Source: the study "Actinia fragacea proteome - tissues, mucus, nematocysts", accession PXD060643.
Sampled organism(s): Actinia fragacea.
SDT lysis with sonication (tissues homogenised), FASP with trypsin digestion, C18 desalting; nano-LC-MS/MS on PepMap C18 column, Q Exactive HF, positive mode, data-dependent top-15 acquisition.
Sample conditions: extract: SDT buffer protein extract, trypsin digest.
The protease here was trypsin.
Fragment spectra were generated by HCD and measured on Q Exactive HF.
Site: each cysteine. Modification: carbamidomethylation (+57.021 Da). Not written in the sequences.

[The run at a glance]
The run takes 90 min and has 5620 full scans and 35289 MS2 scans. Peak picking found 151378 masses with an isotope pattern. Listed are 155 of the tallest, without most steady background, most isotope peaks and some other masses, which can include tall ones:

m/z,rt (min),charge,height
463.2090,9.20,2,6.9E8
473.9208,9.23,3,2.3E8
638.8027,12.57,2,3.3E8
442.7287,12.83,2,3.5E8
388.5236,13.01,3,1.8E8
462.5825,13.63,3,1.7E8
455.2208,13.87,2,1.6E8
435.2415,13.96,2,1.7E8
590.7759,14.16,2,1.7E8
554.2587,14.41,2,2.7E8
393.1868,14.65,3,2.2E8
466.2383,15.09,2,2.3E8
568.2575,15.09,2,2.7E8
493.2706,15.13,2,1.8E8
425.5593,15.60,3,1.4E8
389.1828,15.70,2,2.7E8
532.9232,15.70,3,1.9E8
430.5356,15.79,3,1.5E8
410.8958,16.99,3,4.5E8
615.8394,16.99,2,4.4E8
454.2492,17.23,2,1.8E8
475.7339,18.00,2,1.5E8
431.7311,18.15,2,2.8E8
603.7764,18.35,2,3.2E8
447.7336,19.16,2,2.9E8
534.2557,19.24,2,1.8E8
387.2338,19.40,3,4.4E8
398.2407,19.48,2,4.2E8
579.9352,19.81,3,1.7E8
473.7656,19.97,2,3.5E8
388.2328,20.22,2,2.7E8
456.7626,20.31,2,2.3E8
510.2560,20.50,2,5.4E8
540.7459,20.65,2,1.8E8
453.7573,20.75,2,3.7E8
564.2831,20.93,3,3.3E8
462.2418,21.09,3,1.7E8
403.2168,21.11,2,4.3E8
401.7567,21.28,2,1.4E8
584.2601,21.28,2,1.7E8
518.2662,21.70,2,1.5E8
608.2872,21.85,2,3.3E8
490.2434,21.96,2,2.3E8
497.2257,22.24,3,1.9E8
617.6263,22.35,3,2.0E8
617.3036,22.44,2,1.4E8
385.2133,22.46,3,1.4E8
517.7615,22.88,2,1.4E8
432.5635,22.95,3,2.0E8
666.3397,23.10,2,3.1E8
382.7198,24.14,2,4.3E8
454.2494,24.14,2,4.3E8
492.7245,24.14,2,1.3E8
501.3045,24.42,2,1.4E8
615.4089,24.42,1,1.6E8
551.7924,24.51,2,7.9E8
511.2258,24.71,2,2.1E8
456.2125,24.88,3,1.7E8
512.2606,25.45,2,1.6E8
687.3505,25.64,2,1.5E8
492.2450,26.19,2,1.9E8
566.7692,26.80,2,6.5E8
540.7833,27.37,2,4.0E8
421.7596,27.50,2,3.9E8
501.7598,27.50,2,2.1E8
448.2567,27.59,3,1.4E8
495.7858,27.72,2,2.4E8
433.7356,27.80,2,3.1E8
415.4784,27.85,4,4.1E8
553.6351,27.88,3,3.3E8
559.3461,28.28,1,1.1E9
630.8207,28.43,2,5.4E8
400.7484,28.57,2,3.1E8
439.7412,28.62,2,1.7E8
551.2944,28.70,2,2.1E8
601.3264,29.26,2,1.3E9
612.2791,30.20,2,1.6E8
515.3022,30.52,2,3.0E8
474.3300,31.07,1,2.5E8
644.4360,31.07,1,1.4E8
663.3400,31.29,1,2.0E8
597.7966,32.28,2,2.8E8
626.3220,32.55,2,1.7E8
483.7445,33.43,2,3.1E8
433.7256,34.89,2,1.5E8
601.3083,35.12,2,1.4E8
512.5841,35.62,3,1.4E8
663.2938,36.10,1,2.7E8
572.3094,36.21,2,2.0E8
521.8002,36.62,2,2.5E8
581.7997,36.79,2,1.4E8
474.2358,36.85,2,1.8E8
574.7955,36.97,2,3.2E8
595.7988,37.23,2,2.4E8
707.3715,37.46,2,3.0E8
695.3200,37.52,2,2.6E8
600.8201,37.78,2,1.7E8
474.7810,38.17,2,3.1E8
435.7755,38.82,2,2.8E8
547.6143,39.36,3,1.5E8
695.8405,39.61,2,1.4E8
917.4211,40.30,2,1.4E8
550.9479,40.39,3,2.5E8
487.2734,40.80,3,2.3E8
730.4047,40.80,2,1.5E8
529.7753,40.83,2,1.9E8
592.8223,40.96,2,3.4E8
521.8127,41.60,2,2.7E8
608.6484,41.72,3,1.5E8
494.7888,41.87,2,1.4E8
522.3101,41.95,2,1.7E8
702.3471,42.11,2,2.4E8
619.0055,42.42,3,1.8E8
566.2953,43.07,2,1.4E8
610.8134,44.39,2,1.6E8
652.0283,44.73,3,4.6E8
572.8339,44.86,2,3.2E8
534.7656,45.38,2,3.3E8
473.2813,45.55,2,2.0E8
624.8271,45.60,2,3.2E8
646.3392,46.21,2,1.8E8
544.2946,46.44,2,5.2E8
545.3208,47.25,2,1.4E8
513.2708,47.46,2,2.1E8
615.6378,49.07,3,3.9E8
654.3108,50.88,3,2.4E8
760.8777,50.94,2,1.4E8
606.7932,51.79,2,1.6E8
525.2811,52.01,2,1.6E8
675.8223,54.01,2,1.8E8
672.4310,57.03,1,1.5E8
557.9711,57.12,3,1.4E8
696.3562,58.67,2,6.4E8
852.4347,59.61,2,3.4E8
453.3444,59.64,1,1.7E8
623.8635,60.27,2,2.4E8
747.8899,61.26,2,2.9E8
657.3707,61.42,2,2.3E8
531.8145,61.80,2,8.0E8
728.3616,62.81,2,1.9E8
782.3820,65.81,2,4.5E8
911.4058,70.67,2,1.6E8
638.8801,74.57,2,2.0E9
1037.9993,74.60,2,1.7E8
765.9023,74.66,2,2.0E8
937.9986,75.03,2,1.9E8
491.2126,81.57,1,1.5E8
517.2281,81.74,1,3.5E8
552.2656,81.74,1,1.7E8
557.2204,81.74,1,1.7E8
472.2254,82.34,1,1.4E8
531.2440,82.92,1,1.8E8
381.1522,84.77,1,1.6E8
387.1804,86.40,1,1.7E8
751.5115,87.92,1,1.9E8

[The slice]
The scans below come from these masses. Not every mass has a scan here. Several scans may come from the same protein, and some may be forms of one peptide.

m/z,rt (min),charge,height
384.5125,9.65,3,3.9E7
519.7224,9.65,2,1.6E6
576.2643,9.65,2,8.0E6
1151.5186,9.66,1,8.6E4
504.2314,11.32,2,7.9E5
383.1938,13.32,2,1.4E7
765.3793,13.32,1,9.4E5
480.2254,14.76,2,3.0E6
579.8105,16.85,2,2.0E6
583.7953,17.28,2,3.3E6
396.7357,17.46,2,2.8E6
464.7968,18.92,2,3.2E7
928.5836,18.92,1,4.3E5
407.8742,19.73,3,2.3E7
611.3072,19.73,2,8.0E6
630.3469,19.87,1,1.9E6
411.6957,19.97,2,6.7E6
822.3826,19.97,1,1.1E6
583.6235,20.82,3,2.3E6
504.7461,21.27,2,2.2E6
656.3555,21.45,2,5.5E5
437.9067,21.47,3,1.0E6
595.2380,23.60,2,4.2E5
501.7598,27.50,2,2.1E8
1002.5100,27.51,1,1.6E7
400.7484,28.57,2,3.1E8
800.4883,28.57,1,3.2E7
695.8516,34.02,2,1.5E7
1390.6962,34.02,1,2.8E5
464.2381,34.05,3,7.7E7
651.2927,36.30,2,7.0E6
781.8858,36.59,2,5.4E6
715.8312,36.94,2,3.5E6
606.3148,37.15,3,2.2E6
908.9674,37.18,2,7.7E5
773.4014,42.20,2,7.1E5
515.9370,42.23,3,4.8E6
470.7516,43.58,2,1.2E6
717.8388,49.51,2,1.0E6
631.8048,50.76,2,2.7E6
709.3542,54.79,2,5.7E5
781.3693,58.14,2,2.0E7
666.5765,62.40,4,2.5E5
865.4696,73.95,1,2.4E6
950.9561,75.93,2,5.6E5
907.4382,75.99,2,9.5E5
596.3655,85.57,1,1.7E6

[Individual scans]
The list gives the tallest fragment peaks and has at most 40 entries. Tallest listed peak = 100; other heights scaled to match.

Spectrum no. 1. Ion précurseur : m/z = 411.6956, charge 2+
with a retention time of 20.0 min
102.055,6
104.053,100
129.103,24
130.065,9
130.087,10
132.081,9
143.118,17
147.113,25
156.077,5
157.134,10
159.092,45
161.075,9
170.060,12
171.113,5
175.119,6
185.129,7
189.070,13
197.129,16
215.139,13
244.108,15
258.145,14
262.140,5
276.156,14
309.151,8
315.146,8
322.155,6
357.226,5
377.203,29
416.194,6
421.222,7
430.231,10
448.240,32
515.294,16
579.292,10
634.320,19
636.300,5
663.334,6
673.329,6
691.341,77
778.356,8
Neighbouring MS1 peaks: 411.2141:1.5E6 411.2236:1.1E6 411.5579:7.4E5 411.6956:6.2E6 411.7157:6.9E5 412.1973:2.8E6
Peptide call: MGWATEK [secure]
Peak identities:
E immonium 102.06
M immonium 104.05
y1-18 129.10
y1-17 130.09
y1 147.11
W immonium 159.09
a2 161.08
b2 189.07
internal GW 244.11
y2-18 258.15
y2 276.16
y5-17(2+) 309.15
internal GWA 315.15
y3 377.20
internal GWAT 416.19
y4-18 430.23
y4 448.24
y5 634.32
y6-18 673.33
y6 691.34

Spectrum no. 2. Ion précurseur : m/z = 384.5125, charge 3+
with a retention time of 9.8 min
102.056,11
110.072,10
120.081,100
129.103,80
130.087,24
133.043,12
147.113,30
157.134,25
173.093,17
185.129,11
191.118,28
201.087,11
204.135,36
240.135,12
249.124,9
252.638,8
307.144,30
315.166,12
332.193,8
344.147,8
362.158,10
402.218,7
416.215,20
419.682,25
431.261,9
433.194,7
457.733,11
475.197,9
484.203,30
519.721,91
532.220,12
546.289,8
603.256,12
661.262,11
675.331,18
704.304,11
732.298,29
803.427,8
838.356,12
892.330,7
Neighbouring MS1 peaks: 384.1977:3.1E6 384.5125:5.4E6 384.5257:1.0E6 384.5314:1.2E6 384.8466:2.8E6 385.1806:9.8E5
Peptide call: LAEMRDECK [secure]
Peak identities:
E immonium 102.06
y1-18 129.10
y1-17 130.09
C(cam) immonium 133.04
y1 147.11
a2 157.13
b2 185.13
y2 307.14
y6(2+) 419.68
y7-18(2+) 475.20
y7(2+) 484.20
y8(2+) 519.72
internal EMRD 532.22
y6 838.36

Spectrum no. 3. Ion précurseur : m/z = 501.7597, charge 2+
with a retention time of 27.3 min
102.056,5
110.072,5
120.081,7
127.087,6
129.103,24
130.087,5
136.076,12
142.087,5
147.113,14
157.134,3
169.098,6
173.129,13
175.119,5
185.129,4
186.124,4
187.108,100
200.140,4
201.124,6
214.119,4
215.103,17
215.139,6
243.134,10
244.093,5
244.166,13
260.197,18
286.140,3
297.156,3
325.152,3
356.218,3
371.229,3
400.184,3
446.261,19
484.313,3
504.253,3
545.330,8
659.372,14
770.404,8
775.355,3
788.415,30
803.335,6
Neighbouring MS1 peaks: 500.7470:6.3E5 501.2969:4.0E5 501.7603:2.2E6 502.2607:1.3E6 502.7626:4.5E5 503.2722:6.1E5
Peptide call: DVENVGELK [secure]
Peak identities:
E immonium 102.06
y1-18 129.10
y1-17 130.09
y1 147.11
internal NV-28 186.12
a2 187.11
internal NV 214.12
b2 215.10
internal EL-28 215.14
internal EL 243.13
internal EN 244.09
y2 260.20
internal VGE 286.14
y3-18 371.23
internal ENVG 400.18
y4 446.26
y5 545.33
y6 659.37
y7-18 770.40
y7 788.42

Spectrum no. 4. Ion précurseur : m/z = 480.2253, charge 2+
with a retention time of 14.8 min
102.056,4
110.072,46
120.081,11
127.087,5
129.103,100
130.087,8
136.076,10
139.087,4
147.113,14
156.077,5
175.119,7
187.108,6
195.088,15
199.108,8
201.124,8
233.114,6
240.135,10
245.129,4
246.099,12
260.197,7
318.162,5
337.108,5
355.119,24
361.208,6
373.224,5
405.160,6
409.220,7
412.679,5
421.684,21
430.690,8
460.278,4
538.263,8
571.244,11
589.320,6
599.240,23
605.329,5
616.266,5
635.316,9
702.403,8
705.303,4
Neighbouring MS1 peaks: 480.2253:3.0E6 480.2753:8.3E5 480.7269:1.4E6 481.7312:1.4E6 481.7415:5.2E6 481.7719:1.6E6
Peptide call: HGCPFKDV [secure]
Peak identities:
H immonium 110.07
F immonium 120.08
b2 195.09
y2 233.11
b3-18 337.11
b3 355.12
y3 361.21
internal PFK 373.22
internal CPF 405.16
b7-18(2+) 412.68
b7(2+) 421.68
a5 571.24
b5 599.24
y5 605.33

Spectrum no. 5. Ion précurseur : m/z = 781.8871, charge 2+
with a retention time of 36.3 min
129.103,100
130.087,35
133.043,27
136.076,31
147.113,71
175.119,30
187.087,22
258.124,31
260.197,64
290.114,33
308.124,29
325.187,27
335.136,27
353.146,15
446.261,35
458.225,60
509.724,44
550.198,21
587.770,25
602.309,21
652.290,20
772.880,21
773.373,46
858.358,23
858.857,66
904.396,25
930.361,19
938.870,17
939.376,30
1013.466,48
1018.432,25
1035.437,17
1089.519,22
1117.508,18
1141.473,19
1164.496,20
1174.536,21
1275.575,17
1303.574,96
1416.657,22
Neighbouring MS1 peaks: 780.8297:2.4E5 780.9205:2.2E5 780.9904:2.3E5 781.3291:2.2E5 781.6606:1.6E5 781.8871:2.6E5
Relative to scan 3, the neutral mass is about 560.25 Da heavier. Shared peaks include scan 3's y1, y2 and y4.
Peptide call: CPFRDVENVGELK [secure]
Peak identities:
y1-18 129.10
y1-17 130.09
a1 133.04
y1 147.11
y2 260.20
y4 446.26
b8(2+) 509.72
b10(2+) 587.77
b11(2+) 652.29
parent-18(2+) 772.88
parent-17(2+) 773.37
b7 904.40
b8 1018.43
a9 1089.52
b9 1117.51
b10 1174.54
a11 1275.58
b11 1303.57
b12 1416.66

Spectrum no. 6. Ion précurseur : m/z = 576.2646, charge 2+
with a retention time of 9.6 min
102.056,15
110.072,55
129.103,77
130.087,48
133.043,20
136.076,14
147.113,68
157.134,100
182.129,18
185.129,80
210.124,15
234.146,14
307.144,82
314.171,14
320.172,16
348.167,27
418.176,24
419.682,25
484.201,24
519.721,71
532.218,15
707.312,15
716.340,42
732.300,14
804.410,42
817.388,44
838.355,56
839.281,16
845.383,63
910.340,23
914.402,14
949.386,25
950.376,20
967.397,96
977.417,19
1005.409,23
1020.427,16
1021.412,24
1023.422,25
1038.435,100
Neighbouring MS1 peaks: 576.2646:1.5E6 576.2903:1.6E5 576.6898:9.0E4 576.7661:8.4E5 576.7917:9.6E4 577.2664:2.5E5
Same neutral mass as scan 2, in a different charge state and at about the same time. Recurring here: scan 2's b2, y1, y2, y6, y6(2+), y7(2+) and y8(2+).
Peptide call: LAEMRDECK [secure]
Peak identities:
E immonium 102.06
y1-18 129.10
y1-17 130.09
C(cam) immonium 133.04
y1 147.11
a2 157.13
b2 185.13
y2 307.14
b3 314.17
y3-18 418.18
y6(2+) 419.68
y7(2+) 484.20
y8(2+) 519.72
internal EMRD 532.22
y5 707.31
b6 716.34
a7 817.39
y6 838.36
b7 845.38
y7-18 949.39
y7-17 950.38
y7 967.40
a8 977.42
b8 1005.41
y8-18 1020.43
y8-17 1021.41
y8 1038.44

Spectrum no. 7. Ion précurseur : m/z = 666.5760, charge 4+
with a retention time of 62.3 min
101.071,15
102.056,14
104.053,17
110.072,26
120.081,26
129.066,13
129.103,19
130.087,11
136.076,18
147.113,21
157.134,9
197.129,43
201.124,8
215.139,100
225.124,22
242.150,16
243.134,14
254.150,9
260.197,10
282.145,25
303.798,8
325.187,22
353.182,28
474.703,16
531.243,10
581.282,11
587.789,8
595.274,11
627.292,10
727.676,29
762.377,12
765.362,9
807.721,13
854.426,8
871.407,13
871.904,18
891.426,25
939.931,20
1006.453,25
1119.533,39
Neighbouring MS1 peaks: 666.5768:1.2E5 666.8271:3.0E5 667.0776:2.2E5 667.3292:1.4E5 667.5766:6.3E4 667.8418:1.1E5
Peptide call: EIGALAMVHAEN[+0.9840]GHLIDEGANEMIK [favoured]
Peak identities:
internal GA-28 101.07
a1 102.06
M immonium 104.05
H immonium 110.07
internal GA 129.07
y1-18 129.10
y1-17 130.09
y1 147.11
a2 215.14
b2-18 225.12
internal IGA 242.15
b2 243.13
y2 260.20
b3-18 282.15
y6(2+) 353.18
y16(3+) 581.28
y7 762.38
y23(3+) 807.72
y16(2+) 871.41
y16(2+) iso1 871.90
y8 891.43
y17(2+) 939.93
y9 1006.45
y10 1119.53

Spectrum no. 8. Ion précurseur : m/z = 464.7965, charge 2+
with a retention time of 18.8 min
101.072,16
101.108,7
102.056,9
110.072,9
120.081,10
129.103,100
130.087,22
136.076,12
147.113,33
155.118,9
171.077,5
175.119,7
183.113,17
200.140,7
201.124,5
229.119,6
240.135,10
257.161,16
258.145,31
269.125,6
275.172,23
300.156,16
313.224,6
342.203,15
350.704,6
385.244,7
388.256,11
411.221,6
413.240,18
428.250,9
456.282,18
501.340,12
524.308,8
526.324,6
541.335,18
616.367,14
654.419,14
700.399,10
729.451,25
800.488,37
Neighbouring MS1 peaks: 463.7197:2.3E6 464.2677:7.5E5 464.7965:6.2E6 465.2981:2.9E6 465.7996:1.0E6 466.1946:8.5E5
Peptide call: KAIDLIQK [secure]
Peak identities:
Q immonium 101.07
a1 101.11
y1-18 129.10
y1-17 130.09
y1 147.11
b2-17 183.11
b2 200.14
internal ID-28 201.12
internal ID 229.12
y2-18 257.16
y2-17 258.15
y2 275.17
internal AID 300.16
b3 313.22
internal IDL 342.20
y3 388.26
b4-17 411.22
internal AIDL 413.24
b4 428.25
parent-17(2+) 456.28
y4 501.34
b5-17 524.31
b5 541.34
y5 616.37
b6 654.42
y6 729.45
y7 800.49

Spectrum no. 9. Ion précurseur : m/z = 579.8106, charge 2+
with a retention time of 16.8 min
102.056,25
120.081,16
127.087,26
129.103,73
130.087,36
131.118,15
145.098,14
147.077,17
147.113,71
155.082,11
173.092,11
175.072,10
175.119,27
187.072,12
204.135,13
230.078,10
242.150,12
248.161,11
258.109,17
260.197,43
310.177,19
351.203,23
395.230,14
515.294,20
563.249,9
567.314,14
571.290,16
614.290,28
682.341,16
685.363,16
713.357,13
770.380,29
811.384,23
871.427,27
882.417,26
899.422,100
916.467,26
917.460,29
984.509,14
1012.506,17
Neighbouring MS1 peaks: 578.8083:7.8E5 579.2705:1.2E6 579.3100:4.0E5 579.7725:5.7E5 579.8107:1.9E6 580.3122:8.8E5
Against scan 5, this peptide measures about 404.15 Da lighter. Recurring here: scan 5's y1 and y2. Moved by the same mass: that scan's b8 to 614.29 (b5 here), b9 to 713.36 (b6 here), b10 to 770.38 (b7 here), b11 to 899.42 (b8 here), b12 to 1012.51 (b9 here).
Peptide call: RDVENVGELK [secure]
Peak identities:
E immonium 102.06
y1-18 129.10
y1-17 130.09
y1 147.11
y2 260.20
parent-17(2+) 571.29
b5 614.29
a6 685.36
b6 713.36
b7 770.38
a8 871.43
b8 899.42
y9-18 984.51
b9 1012.51

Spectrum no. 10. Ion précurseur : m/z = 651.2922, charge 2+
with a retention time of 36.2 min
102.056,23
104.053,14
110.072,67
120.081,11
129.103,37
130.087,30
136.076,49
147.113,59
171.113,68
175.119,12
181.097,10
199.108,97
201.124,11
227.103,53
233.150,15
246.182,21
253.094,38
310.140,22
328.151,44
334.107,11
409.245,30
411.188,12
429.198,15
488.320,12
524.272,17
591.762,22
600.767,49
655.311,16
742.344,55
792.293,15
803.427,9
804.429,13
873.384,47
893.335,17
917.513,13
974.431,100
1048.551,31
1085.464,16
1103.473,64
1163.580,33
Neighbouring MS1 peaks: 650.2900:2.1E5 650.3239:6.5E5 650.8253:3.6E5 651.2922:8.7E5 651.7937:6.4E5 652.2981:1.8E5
Peptide call: TPETMSMDYVK [secure]
Peak identities:
E immonium 102.06
M immonium 104.05
y1-18 129.10
y1-17 130.09
Y immonium 136.08
y1 147.11
a2 171.11
b2-18 181.10
b2 199.11
internal PE 227.10
y2 246.18
b3-18 310.14
b3 328.15
internal SMD 334.11
y3 409.25
b4-18 411.19
b4 429.20
y4 524.27
y10-18(2+) 591.76
y10(2+) 600.77
y5 655.31
y6 742.34
y7 873.38
b8 893.34
y8 974.43
y9-18 1085.46
y9 1103.47

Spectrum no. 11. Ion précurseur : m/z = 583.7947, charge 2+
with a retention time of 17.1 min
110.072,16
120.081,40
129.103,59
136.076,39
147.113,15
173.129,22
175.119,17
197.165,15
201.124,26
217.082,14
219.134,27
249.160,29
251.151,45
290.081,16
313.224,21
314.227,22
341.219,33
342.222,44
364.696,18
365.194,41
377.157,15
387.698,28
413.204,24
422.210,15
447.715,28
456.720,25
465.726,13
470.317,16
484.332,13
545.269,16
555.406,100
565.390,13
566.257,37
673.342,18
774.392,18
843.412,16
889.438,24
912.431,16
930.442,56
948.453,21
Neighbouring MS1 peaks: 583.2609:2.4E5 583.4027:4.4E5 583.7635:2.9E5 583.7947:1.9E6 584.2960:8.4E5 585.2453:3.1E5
Peptide call: IHNPPGGTSSLS [probable]
Peak identities:
H immonium 110.07
y2-18 201.12
y2 219.13
b2 251.15
b3 365.19
b8(2+) 387.70
b9-18(2+) 422.21
b10-18(2+) 465.73
b7 673.34
b8 774.39
b9-18 843.41
b10-18 930.44
b10 948.45

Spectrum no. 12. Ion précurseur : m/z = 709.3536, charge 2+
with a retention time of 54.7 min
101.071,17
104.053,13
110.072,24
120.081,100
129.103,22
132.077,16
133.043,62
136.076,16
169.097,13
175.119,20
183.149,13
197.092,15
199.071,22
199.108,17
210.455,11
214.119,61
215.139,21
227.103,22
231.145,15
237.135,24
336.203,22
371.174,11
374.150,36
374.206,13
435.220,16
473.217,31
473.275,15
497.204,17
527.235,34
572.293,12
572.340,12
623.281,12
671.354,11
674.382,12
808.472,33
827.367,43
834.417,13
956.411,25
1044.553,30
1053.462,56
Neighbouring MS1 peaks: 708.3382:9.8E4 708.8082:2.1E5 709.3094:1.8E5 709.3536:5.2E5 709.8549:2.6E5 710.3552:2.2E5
Peptide call: VNCPLYVVHVMS [secure]
Peak identities:
M immonium 104.05
H immonium 110.07
C(cam) immonium 133.04
Y immonium 136.08
b2-17 197.09
b2 214.12
internal VVH 336.20
internal CPL 371.17
b3 374.15
internal PLY 374.21
y4 473.22
internal PLYV 473.28
internal PLYVV 572.34
y6 671.35
y7 834.42
y9 1044.55

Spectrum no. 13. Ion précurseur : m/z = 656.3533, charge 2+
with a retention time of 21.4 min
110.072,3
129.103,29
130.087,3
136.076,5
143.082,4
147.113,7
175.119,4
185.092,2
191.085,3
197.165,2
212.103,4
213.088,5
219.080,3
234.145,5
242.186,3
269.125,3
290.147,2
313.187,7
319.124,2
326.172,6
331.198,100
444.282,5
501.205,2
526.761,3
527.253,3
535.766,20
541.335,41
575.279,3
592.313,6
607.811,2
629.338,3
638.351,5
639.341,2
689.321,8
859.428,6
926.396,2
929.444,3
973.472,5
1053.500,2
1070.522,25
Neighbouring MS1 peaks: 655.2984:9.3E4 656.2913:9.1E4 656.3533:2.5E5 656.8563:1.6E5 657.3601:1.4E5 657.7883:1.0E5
Peptide call: KIPNGINGVEDR [secure]
Peak identities:
y1 175.12
b2 242.19
internal PNG 269.13
y2 290.15
y10-18(2+) 526.76
y10-17(2+) 527.25
y10(2+) 535.77
y5 575.28
y11(2+) 592.31
y6 689.32
y8 859.43
y9 973.47
y10-17 1053.50
y10 1070.52

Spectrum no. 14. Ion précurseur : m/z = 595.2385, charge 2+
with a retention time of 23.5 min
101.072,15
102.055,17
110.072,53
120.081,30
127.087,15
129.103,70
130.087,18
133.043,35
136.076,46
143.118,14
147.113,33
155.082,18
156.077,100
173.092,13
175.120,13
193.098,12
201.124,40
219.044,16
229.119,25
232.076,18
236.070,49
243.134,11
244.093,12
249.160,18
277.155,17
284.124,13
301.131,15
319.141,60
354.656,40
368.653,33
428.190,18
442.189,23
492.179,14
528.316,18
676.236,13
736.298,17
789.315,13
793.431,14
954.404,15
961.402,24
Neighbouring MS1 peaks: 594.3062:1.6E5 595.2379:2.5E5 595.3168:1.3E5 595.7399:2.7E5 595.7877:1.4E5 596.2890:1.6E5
Peptide call: HGHCPFFACG [favoured]
Peak identities:
H immonium 110.07
F immonium 120.08
C(cam) immonium 133.04
y2 236.07
b6(2+) 368.65
b7(2+) 442.19
b4 492.18
b6 736.30
b8 954.40

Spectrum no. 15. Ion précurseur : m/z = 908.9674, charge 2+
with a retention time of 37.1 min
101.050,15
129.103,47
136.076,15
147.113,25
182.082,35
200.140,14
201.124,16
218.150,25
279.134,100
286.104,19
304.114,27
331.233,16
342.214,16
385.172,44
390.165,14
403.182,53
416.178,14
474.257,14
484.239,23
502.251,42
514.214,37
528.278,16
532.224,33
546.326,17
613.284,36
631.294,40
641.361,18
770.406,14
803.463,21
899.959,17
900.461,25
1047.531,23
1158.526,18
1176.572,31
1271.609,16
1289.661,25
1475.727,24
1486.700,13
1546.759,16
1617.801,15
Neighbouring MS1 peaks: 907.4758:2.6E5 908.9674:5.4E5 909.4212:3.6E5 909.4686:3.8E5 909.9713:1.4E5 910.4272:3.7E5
Peptide call: KAAAGELEEDSGLSQLAK [secure]
Peak identities:
y1-18 129.10
y1 147.11
b2 200.14
y2-17 201.12
y2 218.15
y3 331.23
b4 342.21
b6 528.28
y5 546.33
b7 641.36
b8 770.41
y8 803.46
parent-18(2+) 899.96
parent-17(2+) 900.46
y10 1047.53
b12 1158.53
y11 1176.57
b13 1271.61
y12 1289.66
y14 1475.73
b15 1486.70
y15 1546.76
y16 1617.80

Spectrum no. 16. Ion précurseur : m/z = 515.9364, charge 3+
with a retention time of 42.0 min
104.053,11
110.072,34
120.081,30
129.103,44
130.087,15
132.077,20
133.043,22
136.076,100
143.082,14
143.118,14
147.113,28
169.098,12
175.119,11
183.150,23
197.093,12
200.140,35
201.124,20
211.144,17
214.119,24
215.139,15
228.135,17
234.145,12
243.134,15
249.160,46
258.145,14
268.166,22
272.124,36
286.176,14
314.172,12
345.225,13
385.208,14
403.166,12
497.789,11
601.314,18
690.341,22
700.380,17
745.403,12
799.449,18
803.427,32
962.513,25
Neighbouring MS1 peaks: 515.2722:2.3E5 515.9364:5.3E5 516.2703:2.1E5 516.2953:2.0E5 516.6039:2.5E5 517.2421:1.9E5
Compared with scan 12, this peptide measures about 128.09 Da heavier. The peaks in common include scan 12's b2. Moved by the same mass: scan 12's y4 to 601.31 (y5 here), y6 to 799.45 (y7 here), y7 to 962.51 (y8 here).
Peptide call: VNCPLYVVHVMSK [secure]
Peak identities:
M immonium 104.05
H immonium 110.07
y1-18 129.10
y1-17 130.09
C(cam) immonium 133.04
Y immonium 136.08
y1 147.11
b2-17 197.09
b2 214.12
y2 234.15
y5 601.31
y6 700.38
y7 799.45
y8 962.51

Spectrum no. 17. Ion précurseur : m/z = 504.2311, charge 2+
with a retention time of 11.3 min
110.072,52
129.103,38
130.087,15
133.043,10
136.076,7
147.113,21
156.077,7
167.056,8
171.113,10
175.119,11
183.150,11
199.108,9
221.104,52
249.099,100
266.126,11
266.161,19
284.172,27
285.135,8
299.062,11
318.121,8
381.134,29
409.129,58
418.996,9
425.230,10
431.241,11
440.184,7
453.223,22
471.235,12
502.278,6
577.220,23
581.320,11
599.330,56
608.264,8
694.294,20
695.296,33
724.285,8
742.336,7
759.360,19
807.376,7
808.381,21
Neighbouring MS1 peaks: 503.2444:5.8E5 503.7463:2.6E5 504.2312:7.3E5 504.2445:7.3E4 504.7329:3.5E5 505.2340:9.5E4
Peptide call: [-17.0265]-QHCPAFHK [secure]
Peak identities:
H immonium 110.07
y1-18 129.10
y1-17 130.09
C(cam) immonium 133.04
y1 147.11
a2 221.10
b2 249.10
y2-18 266.16
y2 284.17
internal FH 285.14
a3 381.13
b3 409.13
y3 431.24
internal PAFH 453.22
y4 502.28
b5 577.22
y5 599.33
b6 724.29
y6-17 742.34
y6 759.36

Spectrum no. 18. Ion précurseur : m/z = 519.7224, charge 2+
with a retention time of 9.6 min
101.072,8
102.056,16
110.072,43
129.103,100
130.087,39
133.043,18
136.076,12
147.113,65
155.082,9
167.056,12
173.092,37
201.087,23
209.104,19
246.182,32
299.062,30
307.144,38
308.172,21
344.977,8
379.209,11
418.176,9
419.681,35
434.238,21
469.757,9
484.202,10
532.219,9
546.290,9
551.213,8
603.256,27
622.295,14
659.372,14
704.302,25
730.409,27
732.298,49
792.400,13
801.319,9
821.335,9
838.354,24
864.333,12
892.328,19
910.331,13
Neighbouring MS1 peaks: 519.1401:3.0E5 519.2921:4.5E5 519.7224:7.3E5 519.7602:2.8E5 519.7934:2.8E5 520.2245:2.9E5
Compared with scan 6, this peptide measures about 113.08 Da lighter. The two peak together, so the shorter may have broken off the longer in the ion source. Shared peaks include that scan's y1, y2, y6, y6(2+) and y7(2+). Shifted by that mass: that scan's b3 to 201.09 (b2 here), b6 to 603.26 (b5 here), b7 to 732.30 (b6 here), b8 to 892.33 (b7 here).
Peptide call: AEMRDECK [secure]
Peak identities:
E immonium 102.06
y1-18 129.10
y1-17 130.09
C(cam) immonium 133.04
y1 147.11
a2 173.09
b2 201.09
y2 307.14
y3-18 418.18
y6(2+) 419.68
y7(2+) 484.20
internal EMRD 532.22
y4 551.21
b5 603.26
a6 704.30
b6 732.30
y6-17 821.34
y6 838.35
a7 864.33
b7 892.33

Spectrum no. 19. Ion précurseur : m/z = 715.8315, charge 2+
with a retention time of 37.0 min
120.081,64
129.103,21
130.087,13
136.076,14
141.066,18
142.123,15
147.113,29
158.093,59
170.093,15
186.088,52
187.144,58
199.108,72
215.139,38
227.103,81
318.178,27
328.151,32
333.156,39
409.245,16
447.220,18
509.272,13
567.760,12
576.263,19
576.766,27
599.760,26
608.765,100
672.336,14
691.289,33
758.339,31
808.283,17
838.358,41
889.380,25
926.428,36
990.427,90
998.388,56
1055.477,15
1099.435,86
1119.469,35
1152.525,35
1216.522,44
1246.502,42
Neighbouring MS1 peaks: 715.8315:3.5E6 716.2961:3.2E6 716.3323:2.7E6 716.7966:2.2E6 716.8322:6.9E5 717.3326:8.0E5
Peptide call: ITPETMSM[+15.9949]DYVK [probable]
Peak identities:
y1-18 129.10
y1-17 130.09
Y immonium 136.08
y1 147.11
a2 187.14
b2 215.14
internal TPE 328.15
y3 409.25
y10-64(2+) 576.77
y10-18(2+) 599.76
y10(2+) 608.77
y6 758.34
y7 889.38
y8-64 926.43
y8 990.43
y9-64 1055.48
y9 1119.47
y10-64 1152.53
y10 1216.52

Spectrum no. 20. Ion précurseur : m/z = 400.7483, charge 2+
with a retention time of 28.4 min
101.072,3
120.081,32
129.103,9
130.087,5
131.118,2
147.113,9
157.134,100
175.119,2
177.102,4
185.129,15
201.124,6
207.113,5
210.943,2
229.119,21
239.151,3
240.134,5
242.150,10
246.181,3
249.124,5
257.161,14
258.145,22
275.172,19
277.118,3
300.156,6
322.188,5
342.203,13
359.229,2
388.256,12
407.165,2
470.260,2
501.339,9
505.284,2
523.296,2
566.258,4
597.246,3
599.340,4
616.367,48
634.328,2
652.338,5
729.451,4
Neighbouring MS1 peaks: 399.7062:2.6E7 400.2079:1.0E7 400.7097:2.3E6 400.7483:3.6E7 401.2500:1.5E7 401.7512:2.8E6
Compared with scan 8, this peptide measures about 128.10 Da lighter. The peaks in common include scan 8's y1, y2, y3, y4, y5 and y6. Moved by the same mass: that scan's b3 to 185.13 (b2 here), b4 to 300.16 (b3 here).
Peptide call: AIDLIQK [secure]
Peak identities:
Q immonium 101.07
y1-18 129.10
y1-17 130.09
y1 147.11
a2 157.13
b2 185.13
internal ID-28 201.12
internal ID 229.12
internal IQ 242.15
y2-18 257.16
y2-17 258.15
y2 275.17
b3 300.16
internal IDL 342.20
y3 388.26
internal DLIQ 470.26
y4 501.34
y5-17 599.34
y5 616.37
y6 729.45

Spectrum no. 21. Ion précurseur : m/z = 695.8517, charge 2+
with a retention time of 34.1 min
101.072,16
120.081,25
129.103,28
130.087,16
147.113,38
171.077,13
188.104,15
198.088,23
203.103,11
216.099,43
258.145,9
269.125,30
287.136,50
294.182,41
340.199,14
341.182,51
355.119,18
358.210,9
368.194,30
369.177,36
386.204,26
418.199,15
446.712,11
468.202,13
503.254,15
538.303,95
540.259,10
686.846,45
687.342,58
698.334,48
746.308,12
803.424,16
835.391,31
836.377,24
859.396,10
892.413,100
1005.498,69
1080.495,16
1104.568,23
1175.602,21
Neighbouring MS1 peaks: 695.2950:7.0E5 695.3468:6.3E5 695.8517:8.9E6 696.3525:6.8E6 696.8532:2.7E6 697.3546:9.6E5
Peptide call: QSAVIGHCPFFK [secure]
Peak identities:
a1 101.07
F immonium 120.08
y1-18 129.10
y1-17 130.09
y1 147.11
a2 188.10
b2-18 198.09
b2 216.10
internal SAV 258.15
b3-18 269.13
b3 287.14
y2 294.18
internal GHC 355.12
a4 358.21
b4-18 368.19
b4-17 369.18
b4 386.20
y6(2+) 418.20
y7(2+) 446.71
internal IGHC 468.20
y8(2+) 503.25
y4 538.30
b10-18(2+) 540.26
parent-18(2+) 686.85
parent-17(2+) 687.34
y5 698.33
y6 835.39
b8-17 836.38
y7 892.41
y8 1005.50
b10-17 1080.50
y9 1104.57
y10 1175.60

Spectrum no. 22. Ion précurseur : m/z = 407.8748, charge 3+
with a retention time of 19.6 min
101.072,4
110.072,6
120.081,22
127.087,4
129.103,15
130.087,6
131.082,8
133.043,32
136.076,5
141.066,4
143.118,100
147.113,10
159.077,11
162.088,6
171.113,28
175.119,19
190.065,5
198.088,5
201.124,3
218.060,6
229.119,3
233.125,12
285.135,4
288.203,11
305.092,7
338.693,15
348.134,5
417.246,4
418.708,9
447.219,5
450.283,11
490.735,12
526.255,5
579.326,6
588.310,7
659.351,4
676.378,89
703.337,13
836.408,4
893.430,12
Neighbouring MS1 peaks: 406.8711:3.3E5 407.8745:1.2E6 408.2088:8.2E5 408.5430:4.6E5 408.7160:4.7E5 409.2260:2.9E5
Peptide call: GLASGCPEFKR [secure]
Peak identities:
F immonium 120.08
internal AS-28 131.08
C(cam) immonium 133.04
internal AS-18 141.07
a2 143.12
internal AS 159.08
b2 171.11
y1 175.12
internal GC-28 190.07
internal GC 218.06
internal SGC 305.09
y5(2+) 338.69
y6(2+) 418.71
y7(2+) 447.22
y3 450.28
y8(2+) 490.74
y9(2+) 526.26
y4 579.33
y5-17 659.35
y5 676.38
y6 836.41
y7 893.43

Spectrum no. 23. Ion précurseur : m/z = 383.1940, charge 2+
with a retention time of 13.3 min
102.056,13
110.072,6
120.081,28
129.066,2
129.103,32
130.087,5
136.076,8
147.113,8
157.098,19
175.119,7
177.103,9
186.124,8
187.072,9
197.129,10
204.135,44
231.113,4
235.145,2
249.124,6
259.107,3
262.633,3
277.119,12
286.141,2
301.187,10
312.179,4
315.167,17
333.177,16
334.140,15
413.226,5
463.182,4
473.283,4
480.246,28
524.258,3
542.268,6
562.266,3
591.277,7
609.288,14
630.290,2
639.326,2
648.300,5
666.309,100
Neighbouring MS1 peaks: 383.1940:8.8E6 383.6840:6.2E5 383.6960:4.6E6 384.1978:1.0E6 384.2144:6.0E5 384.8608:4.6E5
Peptide call: VGEFEGK [secure]
Peak identities:
E immonium 102.06
F immonium 120.08
a2 129.10
y1-17 130.09
y1 147.11
b2 157.10
y2-18 186.12
internal GE 187.07
y2 204.14
internal EF-28 249.12
internal EF-18 259.11
internal EF 277.12
b3 286.14
y3-18 315.17
y3 333.18
internal GEF 334.14
internal GEFE 463.18
y4 480.25
y5-18 591.28
y5 609.29
y6-18 648.30
y6 666.31

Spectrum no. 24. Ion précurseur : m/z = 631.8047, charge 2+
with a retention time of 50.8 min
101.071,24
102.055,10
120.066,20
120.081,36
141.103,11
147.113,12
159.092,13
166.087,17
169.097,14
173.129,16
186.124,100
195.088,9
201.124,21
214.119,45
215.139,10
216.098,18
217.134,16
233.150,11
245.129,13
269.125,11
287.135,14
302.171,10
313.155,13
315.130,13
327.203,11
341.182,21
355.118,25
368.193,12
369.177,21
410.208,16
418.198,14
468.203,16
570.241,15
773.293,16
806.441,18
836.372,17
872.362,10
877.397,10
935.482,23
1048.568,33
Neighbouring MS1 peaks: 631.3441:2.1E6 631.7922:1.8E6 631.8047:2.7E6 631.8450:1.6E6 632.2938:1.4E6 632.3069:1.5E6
Compared with scan 21, the neutral mass is about 128.09 Da lighter. The peaks in common include that scan's b2 and b3. Shifted by that mass: that scan's y2 to 166.09 (y1 here), y4 to 410.21 (y3 here), y5 to 570.24 (y4 here), y8 to 877.40 (y7 here).
Peptide call: QSAVIGHCPFF [secure]
Peak identities:
a1 101.07
F immonium 120.08
y1 166.09
b2 216.10
b3-18 269.13
b3 287.14
y2 313.16
internal GHC 355.12
b4-18 368.19
b4-17 369.18
y3 410.21
b8-18(2+) 418.20
internal IGHC 468.20
y4 570.24
b8-17 836.37
y7 877.40

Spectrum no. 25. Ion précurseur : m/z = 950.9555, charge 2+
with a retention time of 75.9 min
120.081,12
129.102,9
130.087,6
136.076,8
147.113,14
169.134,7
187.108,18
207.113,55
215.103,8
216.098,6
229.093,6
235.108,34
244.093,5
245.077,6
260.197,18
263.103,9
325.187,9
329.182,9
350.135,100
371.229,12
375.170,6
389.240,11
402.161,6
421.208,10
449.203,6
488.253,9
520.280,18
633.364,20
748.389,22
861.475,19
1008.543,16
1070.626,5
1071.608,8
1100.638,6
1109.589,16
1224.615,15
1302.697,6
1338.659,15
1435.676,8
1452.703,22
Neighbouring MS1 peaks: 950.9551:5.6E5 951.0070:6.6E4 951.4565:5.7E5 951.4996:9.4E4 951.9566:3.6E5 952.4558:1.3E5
Peptide call: SFDVNNDTFLDLMELK [secure]
Peak identities:
F immonium 120.08
y1-18 129.10
y1-17 130.09
y1 147.11
internal DV-28 187.11
a2 207.11
internal DV 215.10
internal NN 229.09
b2 235.11
y2 260.20
internal FD 263.10
b3 350.14
y3-18 371.23
y3 389.24
a4 421.21
b4 449.20
y4 520.28
y5 633.36
y6 748.39
y7 861.48
y8 1008.54
y9 1109.59
y10 1224.62
y11 1338.66
y12-17 1435.68
y12 1452.70

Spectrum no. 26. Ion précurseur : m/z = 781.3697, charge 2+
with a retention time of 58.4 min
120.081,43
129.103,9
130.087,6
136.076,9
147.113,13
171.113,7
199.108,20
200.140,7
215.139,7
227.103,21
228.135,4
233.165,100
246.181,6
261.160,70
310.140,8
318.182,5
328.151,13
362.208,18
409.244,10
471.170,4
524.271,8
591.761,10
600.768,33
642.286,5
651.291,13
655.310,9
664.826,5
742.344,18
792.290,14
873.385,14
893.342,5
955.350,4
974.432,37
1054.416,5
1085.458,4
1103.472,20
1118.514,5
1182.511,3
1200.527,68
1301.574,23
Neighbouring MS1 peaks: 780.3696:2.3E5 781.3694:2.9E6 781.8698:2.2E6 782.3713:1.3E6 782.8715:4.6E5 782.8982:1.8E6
Relative to scan 10, this peptide measures about 260.15 Da heavier. The peaks in common include that scan's y3, y4, y5, y6, y7, y8, y9 and y10(2+).
Peptide call: FITPETMSMDYVK [secure]
Peak identities:
F immonium 120.08
y1-18 129.10
y1-17 130.09
Y immonium 136.08
y1 147.11
internal TP-28 171.11
internal TP 199.11
internal IT 215.14
internal PE 227.10
a2 233.17
y2 246.18
b2 261.16
internal TPE-18 310.14
internal TPE 328.15
b3 362.21
y3 409.24
y4 524.27
y10-18(2+) 591.76
y10(2+) 600.77
y11-18(2+) 642.29
y11(2+) 651.29
y5 655.31
y6 742.34
y7 873.39
y8 974.43
y9-18 1085.46
y9 1103.47
y10-18 1182.51
y10 1200.53
y11 1301.57

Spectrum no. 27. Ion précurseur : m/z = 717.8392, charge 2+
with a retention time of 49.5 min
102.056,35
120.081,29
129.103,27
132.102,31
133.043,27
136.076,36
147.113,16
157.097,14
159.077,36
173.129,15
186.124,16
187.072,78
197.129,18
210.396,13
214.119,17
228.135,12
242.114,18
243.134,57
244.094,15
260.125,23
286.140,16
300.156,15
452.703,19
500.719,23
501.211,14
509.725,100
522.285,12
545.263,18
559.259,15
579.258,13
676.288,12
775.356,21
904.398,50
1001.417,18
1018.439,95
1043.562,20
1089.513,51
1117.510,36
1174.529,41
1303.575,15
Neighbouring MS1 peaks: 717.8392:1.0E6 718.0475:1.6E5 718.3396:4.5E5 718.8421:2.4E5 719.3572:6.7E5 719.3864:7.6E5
Compared with scan 5, this peptide measures about 128.10 Da lighter. The peaks in common include scan 5's b7, b8, b8(2+), b9, b10 and b11. Moved by the same mass: scan 5's y2 to 132.10 (y1 here).
Peptide call: CPFRDVENVGEL [secure]
Peak identities:
E immonium 102.06
F immonium 120.08
internal VG-28 129.10
y1 132.10
a1 133.04
internal VG 157.10
internal GE-28 159.08
internal NV-28 186.12
internal GE 187.07
internal NV 214.12
y2-18 243.13
internal EN 244.09
internal VGE 286.14
y3-18 300.16
b7(2+) 452.70
b8-18(2+) 500.72
b8-17(2+) 501.21
b8(2+) 509.73
b9(2+) 559.26
b10-17(2+) 579.26
b5 676.29
b6 775.36
b7 904.40
b8-17 1001.42
b8 1018.44
a9 1089.51
b9 1117.51
b10 1174.53
b11 1303.58

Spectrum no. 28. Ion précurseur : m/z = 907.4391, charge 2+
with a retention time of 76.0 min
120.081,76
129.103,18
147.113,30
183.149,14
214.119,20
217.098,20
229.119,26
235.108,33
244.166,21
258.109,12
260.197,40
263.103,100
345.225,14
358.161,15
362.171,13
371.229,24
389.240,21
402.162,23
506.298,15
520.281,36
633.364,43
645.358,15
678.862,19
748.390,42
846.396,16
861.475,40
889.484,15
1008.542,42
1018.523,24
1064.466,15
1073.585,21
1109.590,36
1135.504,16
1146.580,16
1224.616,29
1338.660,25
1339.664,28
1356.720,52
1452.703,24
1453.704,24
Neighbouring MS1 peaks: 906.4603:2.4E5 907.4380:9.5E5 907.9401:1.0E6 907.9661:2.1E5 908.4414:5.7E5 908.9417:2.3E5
Compared with scan 25, the neutral mass is about 87.03 Da lighter. Shared peaks include that scan's y5, y6, y7, y8, y9, y10, y11 and y12. Shifted by that mass: that scan's b3 to 263.10 (b2 here), b4 to 362.17 (b3 here).
Peptide call: FDVNNDTFLDLMELK [secure]
Peak identities:
F immonium 120.08
y1-18 129.10
y1 147.11
internal VN 214.12
internal LD 229.12
a2 235.11
y2 260.20
b2 263.10
b3 362.17
y3-18 371.23
y3 389.24
y4 520.28
y5 633.36
y6 748.39
y7 861.48
y8 1008.54
y9 1109.59
y10 1224.62
y11 1338.66
y11 iso1 1339.66
y12 1452.70
y12 iso1 1453.70

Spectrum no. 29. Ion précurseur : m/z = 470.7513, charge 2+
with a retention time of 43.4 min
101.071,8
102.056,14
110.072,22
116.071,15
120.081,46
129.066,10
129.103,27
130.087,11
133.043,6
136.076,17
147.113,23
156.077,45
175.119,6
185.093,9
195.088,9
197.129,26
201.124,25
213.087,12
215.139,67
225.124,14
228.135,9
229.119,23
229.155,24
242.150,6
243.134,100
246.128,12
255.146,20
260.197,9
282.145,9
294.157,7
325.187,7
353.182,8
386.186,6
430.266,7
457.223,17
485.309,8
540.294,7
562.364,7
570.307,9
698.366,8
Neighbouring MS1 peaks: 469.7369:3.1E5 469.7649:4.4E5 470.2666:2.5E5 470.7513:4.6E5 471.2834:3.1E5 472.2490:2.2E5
Peptide call: EIGALAMVH [secure]
Peak identities:
internal GA-28 101.07
a1 102.06
H immonium 110.07
internal GA 129.07
y1 156.08
a2 215.14
b2-18 225.12
internal IGA 242.15
b2 243.13
y2 255.15
b3-18 282.15
b4-18 353.18
y3 386.19
y4 457.22
y5 570.31
y7 698.37

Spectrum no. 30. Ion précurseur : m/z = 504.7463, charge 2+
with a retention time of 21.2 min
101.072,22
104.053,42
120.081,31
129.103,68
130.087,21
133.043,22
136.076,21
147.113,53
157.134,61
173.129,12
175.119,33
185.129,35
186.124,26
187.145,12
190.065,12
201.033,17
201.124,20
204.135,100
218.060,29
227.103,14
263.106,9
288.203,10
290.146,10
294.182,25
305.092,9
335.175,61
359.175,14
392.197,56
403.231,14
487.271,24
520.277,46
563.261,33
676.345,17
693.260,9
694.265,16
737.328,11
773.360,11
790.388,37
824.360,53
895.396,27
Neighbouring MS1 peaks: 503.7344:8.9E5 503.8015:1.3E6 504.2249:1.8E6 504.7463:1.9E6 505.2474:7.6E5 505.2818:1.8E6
Peptide call: LASGCPEFK [secure]
Peak identities:
F immonium 120.08
y1-18 129.10
y1-17 130.09
C(cam) immonium 133.04
y1 147.11
a2 157.13
b2 185.13
y2 294.18
internal SGC 305.09
y4 520.28
y6 737.33
y7 824.36
y8 895.40

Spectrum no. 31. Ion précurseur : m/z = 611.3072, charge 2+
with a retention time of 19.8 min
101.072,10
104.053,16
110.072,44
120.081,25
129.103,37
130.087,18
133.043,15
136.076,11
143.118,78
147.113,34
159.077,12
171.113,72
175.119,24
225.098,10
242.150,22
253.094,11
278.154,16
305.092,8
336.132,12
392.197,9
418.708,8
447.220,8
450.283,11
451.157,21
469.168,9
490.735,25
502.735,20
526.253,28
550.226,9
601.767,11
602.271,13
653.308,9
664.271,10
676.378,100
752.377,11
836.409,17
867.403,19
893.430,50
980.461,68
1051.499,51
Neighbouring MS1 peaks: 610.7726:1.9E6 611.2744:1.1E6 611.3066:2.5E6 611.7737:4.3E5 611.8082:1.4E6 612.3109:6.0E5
The same neutral mass as scan 22, in a different charge state and at about the same time. The peaks in common include that scan's y3, y5, y6, y6(2+), y7, y7(2+), y8(2+) and y9(2+).
Peptide call: GLASGCPEFKR [secure]
Peak identities:
F immonium 120.08
C(cam) immonium 133.04
a2 143.12
internal AS 159.08
b2 171.11
y1 175.12
b3 242.15
internal SGC 305.09
y6(2+) 418.71
y7(2+) 447.22
y3 450.28
y8(2+) 490.74
y9(2+) 526.25
y5 676.38
y6 836.41
y7 893.43
y8 980.46
y9 1051.50

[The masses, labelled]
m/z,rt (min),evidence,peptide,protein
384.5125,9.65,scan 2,LAEMRDECK,Uncharacterized protein LOC116290938 (A0A6P8HMQ5)
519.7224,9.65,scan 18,AEMRDECK,Uncharacterized protein LOC116290938 (A0A6P8HMQ5)
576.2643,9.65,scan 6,LAEMRDECK,Uncharacterized protein LOC116290938 (A0A6P8HMQ5)
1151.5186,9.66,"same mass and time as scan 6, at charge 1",LAEMRDECK,Uncharacterized protein LOC116290938 (A0A6P8HMQ5)
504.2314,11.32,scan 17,[-17.0265]-QHCPAFHK,Uncharacterized protein LOC116290938 (A0A6P8HMQ5)
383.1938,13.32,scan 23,VGEFEGK,Uncharacterized protein LOC116290938 (A0A6P8HMQ5)
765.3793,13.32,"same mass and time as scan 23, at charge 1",VGEFEGK,Uncharacterized protein LOC116290938 (A0A6P8HMQ5)
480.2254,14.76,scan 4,HGCPFKDV,Uncharacterized protein LOC116290938 (A0A6P8HMQ5)
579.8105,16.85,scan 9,RDVENVGELK,Uncharacterized protein LOC116290938 (A0A6P8HMQ5)
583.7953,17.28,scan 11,IHNPPGGTSSLS,dihydropyrimidinase (A0A6P8JAU8)
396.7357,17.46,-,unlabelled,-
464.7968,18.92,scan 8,KAIDLIQK,Uncharacterized protein LOC116290938 (A0A6P8HMQ5)
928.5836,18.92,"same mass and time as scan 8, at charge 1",KAIDLIQK,Uncharacterized protein LOC116290938 (A0A6P8HMQ5)
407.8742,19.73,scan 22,GLASGCPEFKR,Uncharacterized protein LOC116290938 (A0A6P8HMQ5)
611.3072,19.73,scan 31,GLASGCPEFKR,Uncharacterized protein LOC116290938 (A0A6P8HMQ5)
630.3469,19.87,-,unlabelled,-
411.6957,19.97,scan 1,MGWATEK,dihydropyrimidinase (A0A6P8JAU8)
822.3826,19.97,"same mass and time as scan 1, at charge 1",MGWATEK,dihydropyrimidinase (A0A6P8JAU8)
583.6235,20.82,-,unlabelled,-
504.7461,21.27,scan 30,LASGCPEFK,Uncharacterized protein LOC116290938 (A0A6P8HMQ5)
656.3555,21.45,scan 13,KIPNGINGVEDR,dihydropyrimidinase (A0A6P8JAU8)
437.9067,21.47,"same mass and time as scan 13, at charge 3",KIPNGINGVEDR,dihydropyrimidinase (A0A6P8JAU8)
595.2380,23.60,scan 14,HGHCPFFACG (uncertain),"Uncharacterized protein LOC116290938 (A0A6P8HMQ5), if the peptide is right"
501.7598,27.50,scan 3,DVENVGELK,Uncharacterized protein LOC116290938 (A0A6P8HMQ5)
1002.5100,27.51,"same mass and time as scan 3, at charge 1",DVENVGELK,Uncharacterized protein LOC116290938 (A0A6P8HMQ5)
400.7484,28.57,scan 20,AIDLIQK,Uncharacterized protein LOC116290938 (A0A6P8HMQ5)
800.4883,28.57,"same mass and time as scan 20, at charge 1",AIDLIQK,Uncharacterized protein LOC116290938 (A0A6P8HMQ5)
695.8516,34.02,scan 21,QSAVIGHCPFFK,Uncharacterized protein LOC116290938 (A0A6P8HMQ5)
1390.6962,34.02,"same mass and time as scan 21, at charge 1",QSAVIGHCPFFK,Uncharacterized protein LOC116290938 (A0A6P8HMQ5)
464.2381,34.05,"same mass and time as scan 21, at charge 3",QSAVIGHCPFFK,Uncharacterized protein LOC116290938 (A0A6P8HMQ5)
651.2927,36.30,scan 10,TPETMSMDYVK,Uncharacterized protein LOC116290938 (A0A6P8HMQ5)
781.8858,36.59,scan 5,CPFRDVENVGELK,Uncharacterized protein LOC116290938 (A0A6P8HMQ5)
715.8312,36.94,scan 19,ITPETMSM[+15.9949]DYVK,Uncharacterized protein LOC116290938 (A0A6P8HMQ5)
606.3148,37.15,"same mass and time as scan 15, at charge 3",KAAAGELEEDSGLSQLAK,EF-hand domain-containing protein D2-like (A0A6P8HVH6)
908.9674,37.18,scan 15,KAAAGELEEDSGLSQLAK,EF-hand domain-containing protein D2-like (A0A6P8HVH6)
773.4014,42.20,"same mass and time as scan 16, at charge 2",VNCPLYVVHVMSK,dihydropyrimidinase (A0A6P8JAU8)
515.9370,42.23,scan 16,VNCPLYVVHVMSK,dihydropyrimidinase (A0A6P8JAU8)
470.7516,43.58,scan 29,EIGALAMVH,dihydropyrimidinase (A0A6P8JAU8)
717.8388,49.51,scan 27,CPFRDVENVGEL,Uncharacterized protein LOC116290938 (A0A6P8HMQ5)
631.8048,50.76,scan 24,QSAVIGHCPFF,Uncharacterized protein LOC116290938 (A0A6P8HMQ5)
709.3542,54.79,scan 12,VNCPLYVVHVMS,dihydropyrimidinase (A0A6P8JAU8)
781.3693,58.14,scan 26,FITPETMSMDYVK,Uncharacterized protein LOC116290938 (A0A6P8HMQ5)
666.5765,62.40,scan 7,EIGALAMVHAEN[+0.9840]GHLIDEGANEMIK (uncertain),"dihydropyrimidinase (A0A6P8JAU8), if the peptide is right"
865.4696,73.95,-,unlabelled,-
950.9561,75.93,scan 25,SFDVNNDTFLDLMELK,EF-hand domain-containing protein D2-like (A0A6P8HVH6)
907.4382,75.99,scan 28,FDVNNDTFLDLMELK,EF-hand domain-containing protein D2-like (A0A6P8HVH6)
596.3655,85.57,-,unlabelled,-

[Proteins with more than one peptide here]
- Scans 1, 11, 12, 13, 16 and 29: 6 peptides of dihydropyrimidinase (LOC116307765, A0A6P8JAU8, Actinia tenebrosa). These scans cover residues 118-124, 184-192, 240-252, 344-355 and 555-566 of its 568 residues. Scan 7 may belong here too.
- Scans 2, 3, 4, 5, 6, 8, 9, 10, 17, 18, 19, 20, 21, 22, 23, 24, 26, 27, 30 and 31: 18 peptides of Uncharacterized protein LOC116290938 (LOC116290938, A0A6P8HMQ5, Actinia tenebrosa). These scans cover residues 392-407, 426-437, 463-470, 483-501, 562-574, 608-620 and 638-645 of its 676 residues. Scan 14 may belong here too.
- Scans 15, 25 and 28: 3 peptides of EF-hand domain-containing protein D2-like (LOC116296524, A0A6P8HVH6, Actinia tenebrosa). These scans cover residues 55-70 and 111-128 of its 195 residues.